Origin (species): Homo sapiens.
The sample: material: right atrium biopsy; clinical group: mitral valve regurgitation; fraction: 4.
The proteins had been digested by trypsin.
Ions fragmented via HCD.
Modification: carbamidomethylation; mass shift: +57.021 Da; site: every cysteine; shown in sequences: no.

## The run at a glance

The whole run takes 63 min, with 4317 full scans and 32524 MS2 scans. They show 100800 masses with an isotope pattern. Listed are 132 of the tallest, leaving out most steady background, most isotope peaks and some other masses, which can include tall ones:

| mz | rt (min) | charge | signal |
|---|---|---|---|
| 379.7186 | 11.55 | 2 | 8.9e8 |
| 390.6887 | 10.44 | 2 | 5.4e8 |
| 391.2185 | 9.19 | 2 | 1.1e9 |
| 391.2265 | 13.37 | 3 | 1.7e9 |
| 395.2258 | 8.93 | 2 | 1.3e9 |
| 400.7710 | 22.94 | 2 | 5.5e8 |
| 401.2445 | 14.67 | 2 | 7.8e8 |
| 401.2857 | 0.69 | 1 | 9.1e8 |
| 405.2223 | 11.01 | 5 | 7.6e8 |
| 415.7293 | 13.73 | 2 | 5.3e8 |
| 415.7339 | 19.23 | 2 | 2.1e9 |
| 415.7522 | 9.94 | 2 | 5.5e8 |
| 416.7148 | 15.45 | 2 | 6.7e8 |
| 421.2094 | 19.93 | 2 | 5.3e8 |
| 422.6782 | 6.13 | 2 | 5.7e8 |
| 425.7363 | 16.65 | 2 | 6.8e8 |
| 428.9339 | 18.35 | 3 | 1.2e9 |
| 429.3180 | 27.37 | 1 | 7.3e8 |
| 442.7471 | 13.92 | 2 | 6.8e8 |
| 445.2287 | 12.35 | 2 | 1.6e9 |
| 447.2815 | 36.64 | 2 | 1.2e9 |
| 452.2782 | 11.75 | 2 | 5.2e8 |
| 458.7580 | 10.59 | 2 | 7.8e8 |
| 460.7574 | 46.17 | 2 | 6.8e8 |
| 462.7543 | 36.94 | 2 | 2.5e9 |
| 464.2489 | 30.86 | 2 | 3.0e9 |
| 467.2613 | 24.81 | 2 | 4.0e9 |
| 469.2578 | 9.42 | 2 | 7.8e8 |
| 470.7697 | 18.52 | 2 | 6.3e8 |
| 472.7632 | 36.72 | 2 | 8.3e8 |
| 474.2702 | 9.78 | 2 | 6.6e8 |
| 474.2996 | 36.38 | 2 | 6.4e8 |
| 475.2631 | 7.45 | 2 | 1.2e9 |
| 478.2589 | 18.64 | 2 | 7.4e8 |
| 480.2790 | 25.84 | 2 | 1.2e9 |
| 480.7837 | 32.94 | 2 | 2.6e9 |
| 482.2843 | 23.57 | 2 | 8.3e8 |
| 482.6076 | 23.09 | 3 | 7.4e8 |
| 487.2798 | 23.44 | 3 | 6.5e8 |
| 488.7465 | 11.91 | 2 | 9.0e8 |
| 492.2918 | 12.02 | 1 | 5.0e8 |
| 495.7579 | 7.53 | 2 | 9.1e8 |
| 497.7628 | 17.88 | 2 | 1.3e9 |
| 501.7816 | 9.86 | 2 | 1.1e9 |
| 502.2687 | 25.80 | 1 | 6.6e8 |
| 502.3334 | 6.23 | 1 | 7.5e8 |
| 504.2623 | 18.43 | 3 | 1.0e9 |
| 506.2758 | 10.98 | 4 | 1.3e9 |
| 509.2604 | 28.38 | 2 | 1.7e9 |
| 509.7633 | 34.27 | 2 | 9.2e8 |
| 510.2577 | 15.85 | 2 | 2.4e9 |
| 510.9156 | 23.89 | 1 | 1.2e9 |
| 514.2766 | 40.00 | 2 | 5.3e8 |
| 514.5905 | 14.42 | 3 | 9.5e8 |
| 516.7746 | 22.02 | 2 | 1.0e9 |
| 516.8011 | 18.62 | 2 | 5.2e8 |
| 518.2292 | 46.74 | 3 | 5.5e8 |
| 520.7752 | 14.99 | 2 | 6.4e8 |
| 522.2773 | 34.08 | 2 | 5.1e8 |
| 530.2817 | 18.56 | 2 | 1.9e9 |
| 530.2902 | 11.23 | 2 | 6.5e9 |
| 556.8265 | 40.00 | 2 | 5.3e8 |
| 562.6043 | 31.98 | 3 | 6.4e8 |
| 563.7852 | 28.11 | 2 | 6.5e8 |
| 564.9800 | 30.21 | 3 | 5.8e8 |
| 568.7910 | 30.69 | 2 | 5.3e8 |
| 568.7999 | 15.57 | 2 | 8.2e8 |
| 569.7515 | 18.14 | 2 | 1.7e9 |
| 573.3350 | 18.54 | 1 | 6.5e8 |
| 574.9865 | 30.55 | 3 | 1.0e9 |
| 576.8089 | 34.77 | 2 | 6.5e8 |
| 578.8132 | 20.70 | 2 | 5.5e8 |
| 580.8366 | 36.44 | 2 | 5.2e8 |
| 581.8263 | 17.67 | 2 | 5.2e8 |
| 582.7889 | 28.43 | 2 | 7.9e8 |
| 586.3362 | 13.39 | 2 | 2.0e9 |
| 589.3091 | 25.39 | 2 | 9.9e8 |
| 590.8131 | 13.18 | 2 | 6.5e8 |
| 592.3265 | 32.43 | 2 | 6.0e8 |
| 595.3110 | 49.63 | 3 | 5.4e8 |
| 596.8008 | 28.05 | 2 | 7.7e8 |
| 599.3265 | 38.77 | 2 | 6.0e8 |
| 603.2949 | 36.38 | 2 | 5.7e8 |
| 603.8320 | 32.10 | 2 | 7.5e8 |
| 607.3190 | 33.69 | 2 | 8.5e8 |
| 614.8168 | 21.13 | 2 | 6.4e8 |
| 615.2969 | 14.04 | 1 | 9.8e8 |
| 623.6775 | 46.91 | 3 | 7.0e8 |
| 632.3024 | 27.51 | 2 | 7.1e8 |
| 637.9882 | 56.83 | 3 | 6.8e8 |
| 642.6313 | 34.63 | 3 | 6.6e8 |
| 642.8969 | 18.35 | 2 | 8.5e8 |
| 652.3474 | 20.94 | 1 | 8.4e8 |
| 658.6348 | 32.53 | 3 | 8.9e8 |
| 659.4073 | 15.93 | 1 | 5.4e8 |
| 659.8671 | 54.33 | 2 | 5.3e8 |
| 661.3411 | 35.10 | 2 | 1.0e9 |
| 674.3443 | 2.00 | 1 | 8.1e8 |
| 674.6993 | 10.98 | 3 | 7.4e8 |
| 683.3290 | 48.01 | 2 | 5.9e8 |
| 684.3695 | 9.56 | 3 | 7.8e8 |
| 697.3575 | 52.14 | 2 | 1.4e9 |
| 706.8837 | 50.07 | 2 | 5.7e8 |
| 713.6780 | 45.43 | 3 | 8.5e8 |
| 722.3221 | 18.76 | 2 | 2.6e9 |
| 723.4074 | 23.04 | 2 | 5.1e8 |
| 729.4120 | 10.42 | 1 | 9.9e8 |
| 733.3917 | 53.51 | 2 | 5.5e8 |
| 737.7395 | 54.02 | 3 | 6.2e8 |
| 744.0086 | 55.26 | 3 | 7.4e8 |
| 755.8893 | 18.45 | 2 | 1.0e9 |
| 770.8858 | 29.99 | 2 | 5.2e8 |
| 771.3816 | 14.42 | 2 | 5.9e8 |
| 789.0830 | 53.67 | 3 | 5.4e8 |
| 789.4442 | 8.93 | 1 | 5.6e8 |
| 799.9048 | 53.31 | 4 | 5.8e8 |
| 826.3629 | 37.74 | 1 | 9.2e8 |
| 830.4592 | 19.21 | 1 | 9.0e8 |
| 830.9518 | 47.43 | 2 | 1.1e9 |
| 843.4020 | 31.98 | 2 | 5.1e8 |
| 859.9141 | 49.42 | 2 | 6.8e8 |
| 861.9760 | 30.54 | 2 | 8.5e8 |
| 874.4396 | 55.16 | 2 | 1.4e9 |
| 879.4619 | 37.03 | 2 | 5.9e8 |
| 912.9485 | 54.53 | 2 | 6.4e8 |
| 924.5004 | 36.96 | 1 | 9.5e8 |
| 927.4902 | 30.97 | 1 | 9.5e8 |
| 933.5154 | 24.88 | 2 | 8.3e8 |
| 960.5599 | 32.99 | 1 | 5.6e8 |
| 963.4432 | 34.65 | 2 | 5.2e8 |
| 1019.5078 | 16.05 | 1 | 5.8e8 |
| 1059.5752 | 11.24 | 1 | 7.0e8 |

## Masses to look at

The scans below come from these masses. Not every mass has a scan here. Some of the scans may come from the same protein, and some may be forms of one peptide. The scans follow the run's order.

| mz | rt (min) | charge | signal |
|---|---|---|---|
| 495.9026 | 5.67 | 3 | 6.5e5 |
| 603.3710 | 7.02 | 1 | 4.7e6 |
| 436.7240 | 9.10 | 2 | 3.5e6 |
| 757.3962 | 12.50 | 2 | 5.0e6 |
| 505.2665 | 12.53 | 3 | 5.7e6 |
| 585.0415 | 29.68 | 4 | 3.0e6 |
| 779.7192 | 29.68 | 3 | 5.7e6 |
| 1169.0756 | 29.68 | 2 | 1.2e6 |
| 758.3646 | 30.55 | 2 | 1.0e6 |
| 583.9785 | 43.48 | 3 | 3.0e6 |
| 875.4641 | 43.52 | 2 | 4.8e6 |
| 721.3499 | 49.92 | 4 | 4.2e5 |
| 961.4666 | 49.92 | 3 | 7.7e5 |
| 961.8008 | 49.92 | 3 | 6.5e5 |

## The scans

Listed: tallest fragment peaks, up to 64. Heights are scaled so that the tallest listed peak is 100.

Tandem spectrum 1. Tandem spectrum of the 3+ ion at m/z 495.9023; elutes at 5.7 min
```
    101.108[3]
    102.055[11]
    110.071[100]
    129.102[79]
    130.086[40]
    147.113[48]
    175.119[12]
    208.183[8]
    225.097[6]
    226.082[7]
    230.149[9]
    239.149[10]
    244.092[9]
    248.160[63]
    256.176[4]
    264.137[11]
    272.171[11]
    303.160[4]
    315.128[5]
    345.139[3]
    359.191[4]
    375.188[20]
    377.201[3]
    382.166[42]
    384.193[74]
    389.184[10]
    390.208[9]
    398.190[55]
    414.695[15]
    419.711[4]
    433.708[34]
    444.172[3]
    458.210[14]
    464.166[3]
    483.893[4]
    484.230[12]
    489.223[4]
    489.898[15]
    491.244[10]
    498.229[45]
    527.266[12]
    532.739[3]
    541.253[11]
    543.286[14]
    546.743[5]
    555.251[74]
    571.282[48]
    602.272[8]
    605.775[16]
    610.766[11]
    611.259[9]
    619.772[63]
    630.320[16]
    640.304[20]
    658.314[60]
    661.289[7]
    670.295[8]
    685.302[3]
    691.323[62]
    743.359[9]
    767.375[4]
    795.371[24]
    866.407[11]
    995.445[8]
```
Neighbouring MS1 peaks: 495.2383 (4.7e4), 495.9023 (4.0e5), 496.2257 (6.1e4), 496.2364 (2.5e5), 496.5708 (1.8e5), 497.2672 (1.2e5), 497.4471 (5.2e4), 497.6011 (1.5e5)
Match: VREGESHAENETK
Reliability: near certain, 99%
Source protein: Caveolae-associated protein 2 (CAVIN2, O95810)
Fragment matches:
```
    101.108[3] (immonium K)
    102.055[11] (immonium E)
    110.071[100] (immonium H)
    129.102[79] (y1-H2O)
    130.086[40] (y1-NH3)
    147.113[48] (y1)
    175.119[12] (unknown)
    208.183[8] (unknown)
    225.097[6] (internal SH)
    226.082[7] (internal EN-H2O)
    230.149[9] (y2-H2O)
    239.149[10] (b2-NH3)
    244.092[9] (internal EN)
    248.160[63] (y2)
    256.176[4] (b2)
    264.137[11] (unknown)
    272.171[11] (unknown)
    303.160[4] (unknown)
    315.128[5] (internal AEN)
    345.139[3] (internal NET)
    359.191[4] (y3-H2O)
    375.188[20] (unknown)
    377.201[3] (y3)
    382.166[42] (unknown)
    384.193[74] (unknown)
    389.184[10] (b7-H2O^2+)
    390.208[9] (unknown)
    398.190[55] (b7^2+)
    414.695[15] (y7^2+)
    419.711[4] (unknown)
    433.708[34] (b8^2+)
    444.172[3] (internal AENE)
    458.210[14] (y8^2+)
    464.166[3] (unknown)
    483.893[4] (unknown)
    484.230[12] (unknown)
    489.223[4] (b9-H2O^2+)
    489.898[15] (precursor-H2O^3+)
    491.244[10] (y4)
    498.229[45] (b9^2+)
    527.266[12] (unknown)
    532.739[3] (unknown)
    541.253[11] (unknown)
    543.286[14] (a5)
    546.743[5] (unknown)
    555.251[74] (b10^2+)
    571.282[48] (b5)
    602.272[8] (y5-H2O)
    605.775[16] (unknown)
    610.766[11] (b11-H2O^2+)
    611.259[9] (b11-NH3^2+)
    619.772[63] (b11^2+)
    630.320[16] (a6)
    640.304[20] (b6-H2O)
    658.314[60] (b6)
    661.289[7] (b12-H2O^2+)
    670.295[8] (b12^2+)
    685.302[3] (y12-NH3^2+)
    691.323[62] (y6)
    743.359[9] (unknown)
    767.375[4] (a7)
    795.371[24] (b7)
    866.407[11] (b8)
    995.445[8] (b9)
```

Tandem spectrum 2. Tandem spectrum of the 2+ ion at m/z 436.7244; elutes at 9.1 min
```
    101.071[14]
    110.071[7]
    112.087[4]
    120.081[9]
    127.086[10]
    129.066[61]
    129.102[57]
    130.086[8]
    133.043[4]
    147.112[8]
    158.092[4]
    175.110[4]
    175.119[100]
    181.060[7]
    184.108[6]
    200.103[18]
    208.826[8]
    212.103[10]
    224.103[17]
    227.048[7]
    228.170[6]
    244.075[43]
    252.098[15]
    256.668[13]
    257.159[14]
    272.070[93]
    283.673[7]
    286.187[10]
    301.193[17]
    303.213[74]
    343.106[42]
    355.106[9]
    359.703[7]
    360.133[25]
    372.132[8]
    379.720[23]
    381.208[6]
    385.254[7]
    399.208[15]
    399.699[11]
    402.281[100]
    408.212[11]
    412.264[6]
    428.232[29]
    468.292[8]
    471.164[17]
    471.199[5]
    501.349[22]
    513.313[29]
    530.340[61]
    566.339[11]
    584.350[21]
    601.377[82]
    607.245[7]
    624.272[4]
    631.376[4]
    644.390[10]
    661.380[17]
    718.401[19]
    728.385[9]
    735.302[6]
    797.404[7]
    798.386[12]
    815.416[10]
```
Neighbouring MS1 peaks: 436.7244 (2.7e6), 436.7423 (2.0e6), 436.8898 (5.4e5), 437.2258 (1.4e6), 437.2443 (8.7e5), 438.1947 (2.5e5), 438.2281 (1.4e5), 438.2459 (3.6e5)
Match: [-17.0265]-QCAQVKR
Reliability: near certain, 99%
Source protein: Caveolae-associated protein 2 (CAVIN2, O95810)
Fragment matches:
```
    101.071[14] (immonium Q)
    110.071[7] (unknown)
    112.087[4] (immonium R-NH3)
    120.081[9] (unknown)
    127.086[10] (unknown)
    129.066[61] (unknown)
    129.102[57] (unknown)
    130.086[8] (unknown)
    133.043[4] (immonium C(cam))
    147.112[8] (unknown)
    158.092[4] (y1-NH3)
    175.110[4] (unknown)
    175.119[100] (y1)
    181.060[7] (unknown)
    184.108[6] (unknown)
    200.103[18] (internal AQ)
    208.826[8] (unknown)
    212.103[10] (unknown)
    224.103[17] (unknown)
    227.048[7] (unknown)
    228.170[6] (internal VK)
    244.075[43] (a2)
    252.098[15] (unknown)
    256.668[13] (unknown)
    257.159[14] (y4-NH3^2+)
    272.070[93] (b2)
    283.673[7] (unknown)
    286.187[10] (y2-NH3)
    301.193[17] (y5^2+)
    303.213[74] (y2)
    343.106[42] (b3)
    355.106[9] (unknown)
    359.703[7] (unknown)
    360.133[25] (internal CAQ)
    372.132[8] (unknown)
    379.720[23] (unknown)
    381.208[6] (y6^2+)
    385.254[7] (y3-NH3)
    399.208[15] (unknown)
    399.699[11] (unknown)
    402.281[100] (y3)
    408.212[11] (unknown)
    412.264[6] (unknown)
    428.232[29] (unknown)
    468.292[8] (unknown)
    471.164[17] (b4)
    471.199[5] (unknown)
    501.349[22] (unknown)
    513.313[29] (y4-NH3)
    530.340[61] (y4)
    566.339[11] (unknown)
    584.350[21] (y5-NH3)
    601.377[82] (y5)
    607.245[7] (unknown)
    624.272[4] (unknown)
    631.376[4] (unknown)
    644.390[10] (unknown)
    661.380[17] (unknown)
    718.401[19] (unknown)
    728.385[9] (unknown)
    735.302[6] (unknown)
    797.404[7] (unknown)
    798.386[12] (unknown)
    815.416[10] (unknown)
```

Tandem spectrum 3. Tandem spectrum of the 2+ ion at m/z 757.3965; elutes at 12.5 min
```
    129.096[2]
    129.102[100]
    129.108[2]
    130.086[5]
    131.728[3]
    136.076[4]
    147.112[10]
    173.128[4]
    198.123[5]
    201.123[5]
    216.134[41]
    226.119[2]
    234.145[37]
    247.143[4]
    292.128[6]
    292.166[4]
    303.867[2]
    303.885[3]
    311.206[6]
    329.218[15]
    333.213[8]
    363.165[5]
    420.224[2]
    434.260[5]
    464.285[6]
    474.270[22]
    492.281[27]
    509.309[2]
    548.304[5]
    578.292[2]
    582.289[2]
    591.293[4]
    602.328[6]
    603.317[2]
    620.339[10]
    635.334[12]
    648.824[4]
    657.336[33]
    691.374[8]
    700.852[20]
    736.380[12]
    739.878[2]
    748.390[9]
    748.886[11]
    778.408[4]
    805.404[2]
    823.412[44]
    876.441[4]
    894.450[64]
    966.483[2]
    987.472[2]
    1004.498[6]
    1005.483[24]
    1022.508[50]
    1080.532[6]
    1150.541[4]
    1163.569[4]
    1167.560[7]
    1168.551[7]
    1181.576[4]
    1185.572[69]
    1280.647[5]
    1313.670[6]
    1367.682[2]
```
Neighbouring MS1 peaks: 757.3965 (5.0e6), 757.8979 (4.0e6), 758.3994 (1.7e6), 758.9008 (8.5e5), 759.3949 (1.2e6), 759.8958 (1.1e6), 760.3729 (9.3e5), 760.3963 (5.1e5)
Match: LSKYQASTSNTVSK
Reliability: near certain, 99%
Source protein: Caveolae-associated protein 2 (CAVIN2, O95810)
Fragment matches:
```
    129.096[2] (unknown)
    129.102[100] (y1-H2O)
    129.108[2] (unknown)
    130.086[5] (y1-NH3)
    131.728[3] (unknown)
    136.076[4] (immonium Y)
    147.112[10] (y1)
    173.128[4] (a2)
    198.123[5] (unknown)
    201.123[5] (b2)
    216.134[41] (y2-H2O)
    226.119[2] (unknown)
    234.145[37] (y2)
    247.143[4] (unknown)
    292.128[6] (internal YQ)
    292.166[4] (internal KY)
    303.867[2] (unknown)
    303.885[3] (unknown)
    311.206[6] (b3-H2O)
    329.218[15] (b3)
    333.213[8] (y3)
    363.165[5] (internal YQA)
    420.224[2] (internal KYQ)
    434.260[5] (y4)
    464.285[6] (a4)
    474.270[22] (b4-H2O)
    492.281[27] (b4)
    509.309[2] (unknown)
    548.304[5] (y5)
    578.292[2] (unknown)
    582.289[2] (b11-H2O^2+)
    591.293[4] (b11^2+)
    602.328[6] (b5-H2O)
    603.317[2] (b5-NH3)
    620.339[10] (b5)
    635.334[12] (y6)
    648.824[4] (y12-NH3^2+)
    657.336[33] (y12^2+)
    691.374[8] (b6)
    700.852[20] (y13^2+)
    736.380[12] (y7)
    739.878[2] (unknown)
    748.390[9] (precursor-H2O^2+)
    748.886[11] (precursor-NH3^2+)
    778.408[4] (b7)
    805.404[2] (y8-H2O)
    823.412[44] (y8)
    876.441[4] (y9-H2O)
    894.450[64] (y9)
    966.483[2] (b9)
    987.472[2] (unknown)
    1004.498[6] (y10-H2O)
    1005.483[24] (y10-NH3)
    1022.508[50] (y10)
    1080.532[6] (b10)
    1150.541[4] (unknown)
    1163.569[4] (b11-H2O)
    1167.560[7] (y11-H2O)
    1168.551[7] (y11-NH3)
    1181.576[4] (b11)
    1185.572[69] (y11)
    1280.647[5] (b12)
    1313.670[6] (y12)
    1367.682[2] (b13)
```

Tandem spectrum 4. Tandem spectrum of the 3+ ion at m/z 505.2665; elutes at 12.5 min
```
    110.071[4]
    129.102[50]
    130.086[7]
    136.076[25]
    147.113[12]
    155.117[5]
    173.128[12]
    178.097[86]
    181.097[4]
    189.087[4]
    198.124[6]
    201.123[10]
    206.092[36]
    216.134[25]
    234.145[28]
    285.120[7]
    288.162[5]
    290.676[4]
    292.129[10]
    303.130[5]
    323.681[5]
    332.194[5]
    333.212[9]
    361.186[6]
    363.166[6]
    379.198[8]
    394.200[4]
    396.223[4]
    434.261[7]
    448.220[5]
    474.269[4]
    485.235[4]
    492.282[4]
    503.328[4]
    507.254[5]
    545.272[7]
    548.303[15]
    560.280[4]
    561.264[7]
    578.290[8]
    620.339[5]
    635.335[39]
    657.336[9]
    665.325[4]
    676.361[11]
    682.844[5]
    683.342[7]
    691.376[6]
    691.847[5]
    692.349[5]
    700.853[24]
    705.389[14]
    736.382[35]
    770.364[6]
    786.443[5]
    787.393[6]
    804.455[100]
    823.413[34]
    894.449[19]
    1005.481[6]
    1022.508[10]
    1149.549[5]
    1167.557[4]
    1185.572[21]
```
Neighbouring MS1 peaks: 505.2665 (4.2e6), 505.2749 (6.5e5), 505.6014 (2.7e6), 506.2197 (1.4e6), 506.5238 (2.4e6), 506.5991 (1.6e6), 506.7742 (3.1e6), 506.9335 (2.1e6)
Same neutral mass as scan 3, at another charge and at about the same time. The peaks in common include scan 3's y6, y7, y8, y9, y10, y11, y12^2+ and y13^2+.
Match: LSKYQASTSNTVSK
Reliability: near certain, 99%
Source protein: Caveolae-associated protein 2 (CAVIN2, O95810)
Fragment matches:
```
    110.071[4] (unknown)
    129.102[50] (y1-H2O)
    130.086[7] (y1-NH3)
    136.076[25] (immonium Y)
    147.113[12] (y1)
    155.117[5] (unknown)
    173.128[12] (a2)
    178.097[86] (unknown)
    181.097[4] (unknown)
    189.087[4] (internal ST)
    198.124[6] (unknown)
    201.123[10] (b2)
    206.092[36] (unknown)
    216.134[25] (y2-H2O)
    234.145[28] (y2)
    285.120[7] (internal TSN-H2O)
    288.162[5] (unknown)
    290.676[4] (unknown)
    292.129[10] (internal YQ)
    303.130[5] (internal TSN)
    323.681[5] (unknown)
    332.194[5] (unknown)
    333.212[9] (y3)
    361.186[6] (internal SKY-H2O)
    363.166[6] (internal YQA)
    379.198[8] (internal SKY)
    394.200[4] (unknown)
    396.223[4] (unknown)
    434.261[7] (y4)
    448.220[5] (unknown)
    474.269[4] (b4-H2O)
    485.235[4] (unknown)
    492.282[4] (b4)
    503.328[4] (unknown)
    507.254[5] (internal SKYQ)
    545.272[7] (unknown)
    548.303[15] (y5)
    560.280[4] (unknown)
    561.264[7] (unknown)
    578.290[8] (unknown)
    620.339[5] (b5)
    635.335[39] (y6)
    657.336[9] (y12^2+)
    665.325[4] (unknown)
    676.361[11] (unknown)
    682.844[5] (unknown)
    683.342[7] (unknown)
    691.376[6] (b6)
    691.847[5] (y13-H2O^2+)
    692.349[5] (y13-H2O^2+ iso1)
    700.853[24] (y13^2+)
    705.389[14] (unknown)
    736.382[35] (y7)
    770.364[6] (unknown)
    786.443[5] (unknown)
    787.393[6] (unknown)
    804.455[100] (unknown)
    823.413[34] (y8)
    894.449[19] (y9)
    1005.481[6] (y10-NH3)
    1022.508[10] (y10)
    1149.549[5] (unknown)
    1167.557[4] (y11-H2O)
    1185.572[21] (y11)
```

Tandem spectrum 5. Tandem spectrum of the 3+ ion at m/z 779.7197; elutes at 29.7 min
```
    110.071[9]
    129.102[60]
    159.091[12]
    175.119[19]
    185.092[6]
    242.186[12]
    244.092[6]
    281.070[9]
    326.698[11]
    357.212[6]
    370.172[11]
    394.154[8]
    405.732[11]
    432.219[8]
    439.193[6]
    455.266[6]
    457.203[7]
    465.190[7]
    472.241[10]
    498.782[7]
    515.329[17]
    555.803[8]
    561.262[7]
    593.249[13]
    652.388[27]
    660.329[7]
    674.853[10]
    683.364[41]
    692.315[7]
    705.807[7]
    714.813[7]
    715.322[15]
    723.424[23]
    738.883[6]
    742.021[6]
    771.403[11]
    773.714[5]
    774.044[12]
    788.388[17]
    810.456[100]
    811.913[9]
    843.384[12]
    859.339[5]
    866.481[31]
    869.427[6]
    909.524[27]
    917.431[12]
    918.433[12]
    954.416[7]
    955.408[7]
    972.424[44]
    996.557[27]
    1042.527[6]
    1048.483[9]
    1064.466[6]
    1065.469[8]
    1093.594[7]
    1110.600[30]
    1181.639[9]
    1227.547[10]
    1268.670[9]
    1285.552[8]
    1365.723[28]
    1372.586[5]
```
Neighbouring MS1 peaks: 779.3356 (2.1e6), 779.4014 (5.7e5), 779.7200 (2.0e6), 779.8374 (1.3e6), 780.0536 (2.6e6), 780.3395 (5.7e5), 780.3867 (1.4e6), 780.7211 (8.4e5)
Match: LKDDQDGAEPSANSVSAHNLLR
Reliability: near certain, 99%
Source protein: Spermatogenesis-associated protein 20 (SPATA20, Q8TB22)
Fragment matches:
```
    110.071[9] (immonium H)
    129.102[60] (unknown)
    159.091[12] (unknown)
    175.119[19] (y1)
    185.092[6] (internal PS)
    242.186[12] (b2)
    244.092[6] (internal DQ)
    281.070[9] (unknown)
    326.698[11] (y5^2+)
    357.212[6] (b3)
    370.172[11] (internal PSAN)
    394.154[8] (unknown)
    405.732[11] (y7^2+)
    432.219[8] (unknown)
    439.193[6] (unknown)
    455.266[6] (y8^2+)
    457.203[7] (internal PSANS)
    465.190[7] (unknown)
    472.241[10] (b4)
    498.782[7] (y9^2+)
    515.329[17] (y4)
    555.803[8] (y10^2+)
    561.262[7] (unknown)
    593.249[13] (unknown)
    652.388[27] (y5)
    660.329[7] (unknown)
    674.853[10] (y13-NH3^2+)
    683.364[41] (y13^2+)
    692.315[7] (unknown)
    705.807[7] (b14-H2O^2+)
    714.813[7] (b14^2+)
    715.322[15] (b6)
    723.424[23] (y6)
    738.883[6] (y14-H2O^2+)
    742.021[6] (y21^3+)
    771.403[11] (unknown)
    773.714[5] (precursor-H2O^3+)
    774.044[12] (precursor-NH3^3+)
    788.388[17] (unknown)
    810.456[100] (y7)
    811.913[9] (y16^2+)
    843.384[12] (b8)
    859.339[5] (unknown)
    866.481[31] (unknown)
    869.427[6] (y17^2+)
    909.524[27] (y8)
    917.431[12] (unknown)
    918.433[12] (unknown)
    954.416[7] (b9-H2O)
    955.408[7] (b9-NH3)
    972.424[44] (b9)
    996.557[27] (y9)
    1042.527[6] (unknown)
    1048.483[9] (y20^2+)
    1064.466[6] (unknown)
    1065.469[8] (unknown)
    1093.594[7] (unknown)
    1110.600[30] (y10)
    1181.639[9] (y11)
    1227.547[10] (b12)
    1268.670[9] (y12)
    1285.552[8] (unknown)
    1365.723[28] (y13)
    1372.586[5] (unknown)
```

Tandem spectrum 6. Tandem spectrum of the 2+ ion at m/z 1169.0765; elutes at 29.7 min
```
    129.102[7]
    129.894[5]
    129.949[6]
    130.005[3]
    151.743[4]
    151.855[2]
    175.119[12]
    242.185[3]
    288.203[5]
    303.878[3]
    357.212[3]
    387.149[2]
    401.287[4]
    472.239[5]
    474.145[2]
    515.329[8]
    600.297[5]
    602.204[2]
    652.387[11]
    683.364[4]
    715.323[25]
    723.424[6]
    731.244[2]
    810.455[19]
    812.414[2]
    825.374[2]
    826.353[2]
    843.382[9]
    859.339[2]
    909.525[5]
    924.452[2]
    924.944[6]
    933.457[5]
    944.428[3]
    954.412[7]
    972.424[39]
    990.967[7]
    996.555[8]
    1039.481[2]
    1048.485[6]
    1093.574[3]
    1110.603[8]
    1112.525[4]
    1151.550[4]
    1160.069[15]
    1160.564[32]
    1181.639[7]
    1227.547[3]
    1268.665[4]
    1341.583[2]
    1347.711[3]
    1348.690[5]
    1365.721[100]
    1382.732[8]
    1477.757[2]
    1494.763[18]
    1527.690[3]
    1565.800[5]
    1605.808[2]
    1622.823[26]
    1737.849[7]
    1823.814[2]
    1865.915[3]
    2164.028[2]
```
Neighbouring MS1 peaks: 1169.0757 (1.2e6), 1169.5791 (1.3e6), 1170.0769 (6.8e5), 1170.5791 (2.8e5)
Same neutral mass as scan 5, in a different charge state and at about the same time. Recurring here: that scan's y8, y9, y10, y11, y12, y13, y13^2+ and y20^2+.
Match: LKDDQDGAEPSANSVSAHNLLR
Reliability: near certain, 99%
Source protein: Spermatogenesis-associated protein 20 (SPATA20, Q8TB22)
Fragment matches:
```
    129.102[7] (unknown)
    129.894[5] (unknown)
    129.949[6] (unknown)
    130.005[3] (unknown)
    151.743[4] (unknown)
    151.855[2] (unknown)
    175.119[12] (y1)
    242.185[3] (b2)
    288.203[5] (y2)
    303.878[3] (unknown)
    357.212[3] (b3)
    387.149[2] (unknown)
    401.287[4] (y3)
    472.239[5] (b4)
    474.145[2] (internal DDQD)
    515.329[8] (y4)
    600.297[5] (b5)
    602.204[2] (unknown)
    652.387[11] (y5)
    683.364[4] (y13^2+)
    715.323[25] (b6)
    723.424[6] (y6)
    731.244[2] (unknown)
    810.455[19] (y7)
    812.414[2] (unknown)
    825.374[2] (b8-H2O)
    826.353[2] (b8-NH3)
    843.382[9] (b8)
    859.339[2] (unknown)
    909.525[5] (y8)
    924.452[2] (y18-H2O^2+)
    924.944[6] (y18-NH3^2+)
    933.457[5] (y18^2+)
    944.428[3] (a9)
    954.412[7] (b9-H2O)
    972.424[39] (b9)
    990.967[7] (y19^2+)
    996.555[8] (y9)
    1039.481[2] (y20-H2O^2+)
    1048.485[6] (y20^2+)
    1093.574[3] (y10-NH3)
    1110.603[8] (y10)
    1112.525[4] (y21^2+)
    1151.550[4] (unknown)
    1160.069[15] (precursor-H2O^2+)
    1160.564[32] (precursor-NH3^2+)
    1181.639[7] (y11)
    1227.547[3] (b12)
    1268.665[4] (y12)
    1341.583[2] (b13)
    1347.711[3] (y13-H2O)
    1348.690[5] (y13-NH3)
    1365.721[100] (y13)
    1382.732[8] (unknown)
    1477.757[2] (unknown)
    1494.763[18] (y14)
    1527.690[3] (b15)
    1565.800[5] (y15)
    1605.808[2] (y16-NH3)
    1622.823[26] (y16)
    1737.849[7] (y17)
    1823.814[2] (unknown)
    1865.915[3] (y18)
    2164.028[2] (unknown)
```

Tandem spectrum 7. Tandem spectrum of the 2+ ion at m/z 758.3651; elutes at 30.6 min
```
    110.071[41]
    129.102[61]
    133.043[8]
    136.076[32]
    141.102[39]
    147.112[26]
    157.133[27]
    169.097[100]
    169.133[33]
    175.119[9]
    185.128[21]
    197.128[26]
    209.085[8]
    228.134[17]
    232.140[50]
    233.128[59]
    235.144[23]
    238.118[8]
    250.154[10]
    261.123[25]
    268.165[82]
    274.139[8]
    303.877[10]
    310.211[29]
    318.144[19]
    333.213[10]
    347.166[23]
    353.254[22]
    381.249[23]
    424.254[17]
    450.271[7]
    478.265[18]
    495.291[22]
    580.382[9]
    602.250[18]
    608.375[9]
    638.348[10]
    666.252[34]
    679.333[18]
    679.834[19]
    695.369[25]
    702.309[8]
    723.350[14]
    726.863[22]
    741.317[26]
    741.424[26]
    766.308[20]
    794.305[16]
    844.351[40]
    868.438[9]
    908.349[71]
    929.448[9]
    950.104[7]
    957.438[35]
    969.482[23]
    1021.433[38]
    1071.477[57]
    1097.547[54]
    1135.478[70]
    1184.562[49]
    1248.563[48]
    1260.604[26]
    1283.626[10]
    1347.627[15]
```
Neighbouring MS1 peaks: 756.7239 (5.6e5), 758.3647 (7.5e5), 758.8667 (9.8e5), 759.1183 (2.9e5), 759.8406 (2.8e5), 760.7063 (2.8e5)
Match: APVLNLNQGM[+15.9949]DN[+0.9840]GR
Reliability: near certain, 99%
Source protein: Starch-binding domain-containing protein 1 (STBD1, O95210)
Fragment matches:
```
    110.071[41] (unknown)
    129.102[61] (unknown)
    133.043[8] (unknown)
    136.076[32] (unknown)
    141.102[39] (a2)
    147.112[26] (unknown)
    157.133[27] (unknown)
    169.097[100] (b2)
    169.133[33] (unknown)
    175.119[9] (y1)
    185.128[21] (unknown)
    197.128[26] (unknown)
    209.085[8] (unknown)
    228.134[17] (unknown)
    232.140[50] (y2)
    233.128[59] (unknown)
    235.144[23] (unknown)
    238.118[8] (unknown)
    250.154[10] (b3-H2O)
    261.123[25] (unknown)
    268.165[82] (b3)
    274.139[8] (unknown)
    303.877[10] (unknown)
    310.211[29] (internal PVL)
    318.144[19] (unknown)
    333.213[10] (unknown)
    347.166[23] (y3)
    353.254[22] (a4)
    381.249[23] (b4)
    424.254[17] (internal PVLN)
    450.271[7] (unknown)
    478.265[18] (b5-NH3)
    495.291[22] (b5)
    580.382[9] (a6)
    602.250[18] (y6-CH4SO)
    608.375[9] (b6)
    638.348[10] (unknown)
    666.252[34] (y6)
    679.333[18] (unknown)
    679.834[19] (unknown)
    695.369[25] (unknown)
    702.309[8] (unknown)
    723.350[14] (unknown)
    726.863[22] (unknown)
    741.317[26] (unknown)
    741.424[26] (unknown)
    766.308[20] (unknown)
    794.305[16] (y7)
    844.351[40] (y8-CH4SO)
    868.438[9] (unknown)
    908.349[71] (y8)
    929.448[9] (unknown)
    950.104[7] (unknown)
    957.438[35] (y9-CH4SO)
    969.482[23] (unknown)
    1021.433[38] (y9)
    1071.477[57] (y10-CH4SO)
    1097.547[54] (unknown)
    1135.478[70] (y10)
    1184.562[49] (y11-CH4SO)
    1248.563[48] (y11)
    1260.604[26] (unknown)
    1283.626[10] (y12-CH4SO)
    1347.627[15] (y12)
```

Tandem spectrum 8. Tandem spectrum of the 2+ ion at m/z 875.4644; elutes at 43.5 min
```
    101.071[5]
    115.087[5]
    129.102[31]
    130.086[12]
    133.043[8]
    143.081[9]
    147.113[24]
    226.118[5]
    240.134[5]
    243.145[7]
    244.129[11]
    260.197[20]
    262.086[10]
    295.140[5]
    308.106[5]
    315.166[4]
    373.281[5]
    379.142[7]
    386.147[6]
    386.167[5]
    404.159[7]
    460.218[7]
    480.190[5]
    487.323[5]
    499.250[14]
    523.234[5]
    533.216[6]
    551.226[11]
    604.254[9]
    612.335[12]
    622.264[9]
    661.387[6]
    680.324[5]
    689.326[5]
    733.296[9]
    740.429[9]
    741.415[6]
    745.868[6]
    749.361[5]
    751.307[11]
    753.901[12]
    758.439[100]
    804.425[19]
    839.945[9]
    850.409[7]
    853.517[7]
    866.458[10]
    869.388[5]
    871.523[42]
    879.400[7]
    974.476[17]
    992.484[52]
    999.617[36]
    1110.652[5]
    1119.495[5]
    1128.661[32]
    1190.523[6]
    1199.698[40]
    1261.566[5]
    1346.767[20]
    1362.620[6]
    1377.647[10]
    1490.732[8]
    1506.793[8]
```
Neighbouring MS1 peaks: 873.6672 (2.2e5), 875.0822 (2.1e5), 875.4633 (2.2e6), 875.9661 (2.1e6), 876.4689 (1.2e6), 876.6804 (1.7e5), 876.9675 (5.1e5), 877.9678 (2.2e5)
Match: AATCFAEKLPSSNLLK
Reliability: near certain, 99%
Source protein: Starch-binding domain-containing protein 1 (STBD1, O95210)
Fragment matches:
```
    101.071[5] (unknown)
    115.087[5] (a2)
    129.102[31] (y1-H2O)
    130.086[12] (y1-NH3)
    133.043[8] (immonium C(cam))
    143.081[9] (b2)
    147.113[24] (y1)
    226.118[5] (b3-H2O)
    240.134[5] (unknown)
    243.145[7] (unknown)
    244.129[11] (b3)
    260.197[20] (y2)
    262.086[10] (internal TC)
    295.140[5] (unknown)
    308.106[5] (internal CF)
    315.166[4] (internal SNL)
    373.281[5] (y3)
    379.142[7] (internal CFA)
    386.147[6] (b4-H2O)
    386.167[5] (internal PSSN)
    404.159[7] (b4)
    460.218[7] (unknown)
    480.190[5] (internal ATCF)
    487.323[5] (y4)
    499.250[14] (internal PSSNL)
    523.234[5] (a5)
    533.216[6] (b5-H2O)
    551.226[11] (b5)
    604.254[9] (b6-H2O)
    612.335[12] (internal PSSNLL)
    622.264[9] (b6)
    661.387[6] (y6)
    680.324[5] (b13-H2O^2+)
    689.326[5] (b13^2+)
    733.296[9] (b7-H2O)
    740.429[9] (y7-H2O)
    741.415[6] (y7-NH3)
    745.868[6] (b14^2+)
    749.361[5] (unknown)
    751.307[11] (b7)
    753.901[12] (y13^2+)
    758.439[100] (y7)
    804.425[19] (y14^2+)
    839.945[9] (y15^2+)
    850.409[7] (unknown)
    853.517[7] (y8-H2O)
    866.458[10] (precursor-H2O^2+)
    869.388[5] (unknown)
    871.523[42] (y8)
    879.400[7] (b8)
    974.476[17] (b9-H2O)
    992.484[52] (b9)
    999.617[36] (y9)
    1110.652[5] (y10-H2O)
    1119.495[5] (unknown)
    1128.661[32] (y10)
    1190.523[6] (unknown)
    1199.698[40] (y11)
    1261.566[5] (unknown)
    1346.767[20] (y12)
    1362.620[6] (unknown)
    1377.647[10] (b13)
    1490.732[8] (b14)
    1506.793[8] (y13)
```

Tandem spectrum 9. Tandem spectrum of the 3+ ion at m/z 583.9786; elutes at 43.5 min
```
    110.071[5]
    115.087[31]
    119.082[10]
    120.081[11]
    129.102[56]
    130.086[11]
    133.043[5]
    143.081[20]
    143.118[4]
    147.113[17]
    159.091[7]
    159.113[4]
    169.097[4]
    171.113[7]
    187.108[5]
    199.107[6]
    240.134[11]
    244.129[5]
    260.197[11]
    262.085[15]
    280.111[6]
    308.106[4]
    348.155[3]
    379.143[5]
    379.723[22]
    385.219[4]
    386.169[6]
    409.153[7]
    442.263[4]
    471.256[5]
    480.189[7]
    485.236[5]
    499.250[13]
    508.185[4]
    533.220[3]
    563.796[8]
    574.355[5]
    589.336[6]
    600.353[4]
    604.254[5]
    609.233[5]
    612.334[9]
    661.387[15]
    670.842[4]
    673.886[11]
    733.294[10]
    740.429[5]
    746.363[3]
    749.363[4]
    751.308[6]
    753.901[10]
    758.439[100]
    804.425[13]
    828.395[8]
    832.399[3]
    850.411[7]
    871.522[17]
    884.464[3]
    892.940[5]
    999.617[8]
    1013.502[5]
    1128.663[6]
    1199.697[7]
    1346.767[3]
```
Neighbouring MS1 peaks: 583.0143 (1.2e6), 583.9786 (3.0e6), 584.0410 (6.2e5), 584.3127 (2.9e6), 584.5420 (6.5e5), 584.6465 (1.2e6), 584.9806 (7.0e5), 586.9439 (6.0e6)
Same neutral mass as scan 8, at another charge and at about the same time. The peaks in common include that scan's y7, y8, y9, y10, y11, y12, y13^2+ and y14^2+.
Match: AATCFAEKLPSSNLLK
Reliability: near certain, 99%
Source protein: Starch-binding domain-containing protein 1 (STBD1, O95210)
Fragment matches:
```
    110.071[5] (unknown)
    115.087[31] (a2)
    119.082[10] (unknown)
    120.081[11] (immonium F)
    129.102[56] (y1-H2O)
    130.086[11] (y1-NH3)
    133.043[5] (immonium C(cam))
    143.081[20] (b2)
    143.118[4] (unknown)
    147.113[17] (y1)
    159.091[7] (unknown)
    159.113[4] (unknown)
    169.097[4] (unknown)
    171.113[7] (unknown)
    187.108[5] (unknown)
    199.107[6] (unknown)
    240.134[11] (unknown)
    244.129[5] (b3)
    260.197[11] (y2)
    262.085[15] (internal TC)
    280.111[6] (internal CF-CO)
    308.106[4] (internal CF)
    348.155[3] (internal FAE)
    379.143[5] (internal CFA)
    379.723[22] (y7^2+)
    385.219[4] (unknown)
    386.169[6] (internal PSSN)
    409.153[7] (internal TCF)
    442.263[4] (internal AEKL)
    471.256[5] (unknown)
    480.189[7] (internal ATCF)
    485.236[5] (unknown)
    499.250[13] (internal PSSNL)
    508.185[4] (internal CFAE)
    533.220[3] (b5-H2O)
    563.796[8] (unknown)
    574.355[5] (y5)
    589.336[6] (unknown)
    600.353[4] (y11^2+)
    604.254[5] (b6-H2O)
    609.233[5] (unknown)
    612.334[9] (internal PSSNLL)
    661.387[15] (y6)
    670.842[4] (unknown)
    673.886[11] (y12^2+)
    733.294[10] (b7-H2O)
    740.429[5] (y7-H2O)
    746.363[3] (unknown)
    749.363[4] (unknown)
    751.308[6] (b7)
    753.901[10] (y13^2+)
    758.439[100] (y7)
    804.425[13] (y14^2+)
    828.395[8] (unknown)
    832.399[3] (unknown)
    850.411[7] (unknown)
    871.522[17] (y8)
    884.464[3] (unknown)
    892.940[5] (unknown)
    999.617[8] (y9)
    1013.502[5] (unknown)
    1128.663[6] (y10)
    1199.697[7] (y11)
    1346.767[3] (y12)
```

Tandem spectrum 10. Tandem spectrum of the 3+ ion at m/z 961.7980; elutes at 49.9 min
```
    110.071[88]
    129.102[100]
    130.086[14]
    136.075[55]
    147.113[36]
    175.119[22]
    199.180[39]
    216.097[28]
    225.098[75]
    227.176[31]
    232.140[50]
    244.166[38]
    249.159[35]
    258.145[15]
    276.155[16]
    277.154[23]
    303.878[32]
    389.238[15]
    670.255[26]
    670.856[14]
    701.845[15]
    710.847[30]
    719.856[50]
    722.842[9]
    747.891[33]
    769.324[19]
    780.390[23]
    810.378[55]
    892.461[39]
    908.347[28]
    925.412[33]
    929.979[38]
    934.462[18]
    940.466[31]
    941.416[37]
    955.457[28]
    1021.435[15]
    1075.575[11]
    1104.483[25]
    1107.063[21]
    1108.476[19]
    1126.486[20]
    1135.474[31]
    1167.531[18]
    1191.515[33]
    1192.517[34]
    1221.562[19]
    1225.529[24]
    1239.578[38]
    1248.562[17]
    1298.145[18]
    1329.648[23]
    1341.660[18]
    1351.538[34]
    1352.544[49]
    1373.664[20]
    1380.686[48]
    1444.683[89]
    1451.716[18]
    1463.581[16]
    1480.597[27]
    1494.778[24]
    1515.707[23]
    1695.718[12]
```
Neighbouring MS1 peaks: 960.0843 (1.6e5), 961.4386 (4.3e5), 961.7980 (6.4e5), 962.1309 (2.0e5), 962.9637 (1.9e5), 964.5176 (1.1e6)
Match: HSSWGDVGVGGSLKAPVLNLNQGM[+15.9949]DN[+0.9840]GR isolated at M+1
Reliability: very likely, 90%
Source protein: Starch-binding domain-containing protein 1 (STBD1, O95210)
Fragment matches:
```
    110.071[88] (immonium H)
    129.102[100] (unknown)
    130.086[14] (unknown)
    136.075[55] (unknown)
    147.113[36] (unknown)
    175.119[22] (y1)
    199.180[39] (unknown)
    216.097[28] (unknown)
    225.098[75] (b2)
    227.176[31] (unknown)
    232.140[50] (y2)
    244.166[38] (unknown)
    249.159[35] (unknown)
    258.145[15] (internal GSL)
    276.155[16] (unknown)
    277.154[23] (unknown)
    303.878[32] (unknown)
    389.238[15] (unknown)
    670.255[26] (b6)
    670.856[14] (unknown)
    701.845[15] (unknown)
    710.847[30] (b15-H2O^2+)
    719.856[50] (b15^2+)
    722.842[9] (y13^2+)
    747.891[33] (unknown)
    769.324[19] (b7)
    780.390[23] (unknown)
    810.378[55] (unknown)
    892.461[39] (unknown)
    908.347[28] (y8)
    925.412[33] (b9)
    929.979[38] (unknown)
    934.462[18] (unknown)
    940.466[31] (unknown)
    941.416[37] (unknown)
    955.457[28] (precursor-H2O^3+)
    1021.435[15] (y9)
    1075.575[11] (unknown)
    1104.483[25] (unknown)
    1107.063[21] (y22^2+)
    1108.476[19] (b12-H2O)
    1126.486[20] (b12)
    1135.474[31] (y10)
    1167.531[18] (unknown)
    1191.515[33] (unknown)
    1192.517[34] (unknown)
    1221.562[19] (b13-H2O)
    1225.529[24] (unknown)
    1239.578[38] (b13)
    1248.562[17] (y11)
    1298.145[18] (unknown)
    1329.648[23] (y26^2+)
    1341.660[18] (unknown)
    1351.538[34] (unknown)
    1352.544[49] (unknown)
    1373.664[20] (unknown)
    1380.686[48] (y13-CH4SO)
    1444.683[89] (y13)
    1451.716[18] (y14-CH4SO)
    1463.581[16] (unknown)
    1480.597[27] (unknown)
    1494.778[24] (unknown)
    1515.707[23] (y14)
    1695.718[12] (unknown)
```

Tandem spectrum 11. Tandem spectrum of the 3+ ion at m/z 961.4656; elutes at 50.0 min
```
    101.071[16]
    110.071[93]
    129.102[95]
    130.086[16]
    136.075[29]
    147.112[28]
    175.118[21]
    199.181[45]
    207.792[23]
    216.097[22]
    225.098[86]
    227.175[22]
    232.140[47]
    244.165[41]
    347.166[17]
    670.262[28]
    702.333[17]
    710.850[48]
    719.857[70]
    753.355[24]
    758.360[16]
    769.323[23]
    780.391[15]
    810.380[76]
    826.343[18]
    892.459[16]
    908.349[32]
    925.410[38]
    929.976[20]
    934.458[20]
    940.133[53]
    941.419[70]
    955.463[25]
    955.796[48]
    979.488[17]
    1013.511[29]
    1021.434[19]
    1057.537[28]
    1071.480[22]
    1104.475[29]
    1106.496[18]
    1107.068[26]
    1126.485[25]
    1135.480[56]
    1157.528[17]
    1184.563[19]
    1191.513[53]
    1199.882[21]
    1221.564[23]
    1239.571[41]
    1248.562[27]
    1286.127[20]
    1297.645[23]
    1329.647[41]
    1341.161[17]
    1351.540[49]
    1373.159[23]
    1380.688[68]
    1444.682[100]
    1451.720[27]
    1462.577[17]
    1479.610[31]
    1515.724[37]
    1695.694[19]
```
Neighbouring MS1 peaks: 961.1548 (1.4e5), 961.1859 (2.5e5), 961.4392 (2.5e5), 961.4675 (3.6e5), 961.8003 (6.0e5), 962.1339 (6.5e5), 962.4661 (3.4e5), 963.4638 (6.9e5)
Compared with scan 7, the neutral mass is about 1366.66 Da heavier. Recurring here: scan 7's y1, y2, y3, y8, y9, y10 and y11.
Match: HSSWGDVGVGGSLKAPVLNLNQGM[+15.9949]DN[+0.9840]GR
Reliability: near certain, 99%
Source protein: Starch-binding domain-containing protein 1 (STBD1, O95210)
Fragment matches:
```
    101.071[16] (immonium Q)
    110.071[93] (immonium H)
    129.102[95] (unknown)
    130.086[16] (unknown)
    136.075[29] (unknown)
    147.112[28] (unknown)
    175.118[21] (y1)
    199.181[45] (unknown)
    207.792[23] (unknown)
    216.097[22] (unknown)
    225.098[86] (b2)
    227.175[22] (unknown)
    232.140[47] (y2)
    244.165[41] (unknown)
    347.166[17] (y3)
    670.262[28] (b6)
    702.333[17] (unknown)
    710.850[48] (b15-H2O^2+)
    719.857[70] (b15^2+)
    753.355[24] (unknown)
    758.360[16] (y14^2+)
    769.323[23] (b7)
    780.391[15] (unknown)
    810.380[76] (unknown)
    826.343[18] (b8)
    892.459[16] (unknown)
    908.349[32] (y8)
    925.410[38] (b9)
    929.976[20] (unknown)
    934.458[20] (unknown)
    940.133[53] (precursor-CH4SO^3+)
    941.419[70] (unknown)
    955.463[25] (precursor-H2O^3+)
    955.796[48] (precursor-NH3^3+)
    979.488[17] (y19^2+)
    1013.511[29] (unknown)
    1021.434[19] (y9)
    1057.537[28] (y21^2+)
    1071.480[22] (y10-CH4SO)
    1104.475[29] (unknown)
    1106.496[18] (unknown)
    1107.068[26] (y22^2+)
    1126.485[25] (b12)
    1135.480[56] (y10)
    1157.528[17] (unknown)
    1184.563[19] (y11-CH4SO)
    1191.513[53] (unknown)
    1199.882[21] (unknown)
    1221.564[23] (b13-H2O)
    1239.571[41] (b13)
    1248.562[27] (y11)
    1286.127[20] (y25^2+)
    1297.645[23] (y26-CH4SO^2+)
    1329.647[41] (y26^2+)
    1341.161[17] (y27-CH4SO^2+)
    1351.540[49] (unknown)
    1373.159[23] (y27^2+)
    1380.688[68] (y13-CH4SO)
    1444.682[100] (y13)
    1451.720[27] (y14-CH4SO)
    1462.577[17] (unknown)
    1479.610[31] (unknown)
    1515.724[37] (y14)
    1695.694[19] (unknown)
```

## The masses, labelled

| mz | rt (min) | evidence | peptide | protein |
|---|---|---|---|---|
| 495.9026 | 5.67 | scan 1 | VREGESHAENETK | CAVIN2 |
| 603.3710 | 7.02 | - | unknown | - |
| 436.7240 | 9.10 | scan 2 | [-17.0265]-QCAQVKR | CAVIN2 |
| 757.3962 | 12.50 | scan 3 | LSKYQASTSNTVSK | CAVIN2 |
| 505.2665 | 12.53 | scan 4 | LSKYQASTSNTVSK | CAVIN2 |
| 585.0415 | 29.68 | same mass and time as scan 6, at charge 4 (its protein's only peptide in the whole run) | LKDDQDGAEPSANSVSAHNLLR | SPATA20 (rests on one peptide) |
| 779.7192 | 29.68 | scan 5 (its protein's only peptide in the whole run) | LKDDQDGAEPSANSVSAHNLLR | SPATA20 (rests on one peptide) |
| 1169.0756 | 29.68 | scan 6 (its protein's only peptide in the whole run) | LKDDQDGAEPSANSVSAHNLLR | SPATA20 (rests on one peptide) |
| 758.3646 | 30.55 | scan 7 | APVLNLNQGM[+15.9949]DN[+0.9840]GR | STBD1 |
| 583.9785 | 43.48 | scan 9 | AATCFAEKLPSSNLLK | STBD1 |
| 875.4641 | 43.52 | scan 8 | AATCFAEKLPSSNLLK | STBD1 |
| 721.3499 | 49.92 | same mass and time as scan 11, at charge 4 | HSSWGDVGVGGSLKAPVLNLNQGM[+15.9949]DN[+0.9840]GR | STBD1 |
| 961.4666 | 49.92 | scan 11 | HSSWGDVGVGGSLKAPVLNLNQGM[+15.9949]DN[+0.9840]GR | STBD1 |
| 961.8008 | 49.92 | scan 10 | HSSWGDVGVGGSLKAPVLNLNQGM[+15.9949]DN[+0.9840]GR isolated at M+1 | STBD1 |

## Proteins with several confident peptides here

- Scans 1, 2, 3 and 4: 3 peptides of Caveolae-associated protein 2 (CAVIN2, O95810). These scans cover residues 100-113, 135-141 and 302-314 of its 425 residues.
- Scans 7, 8, 9, 10 and 11: 3 peptides of Starch-binding domain-containing protein 1 (STBD1, O95210). These scans cover residues 165-180 and 209-236 of its 358 residues.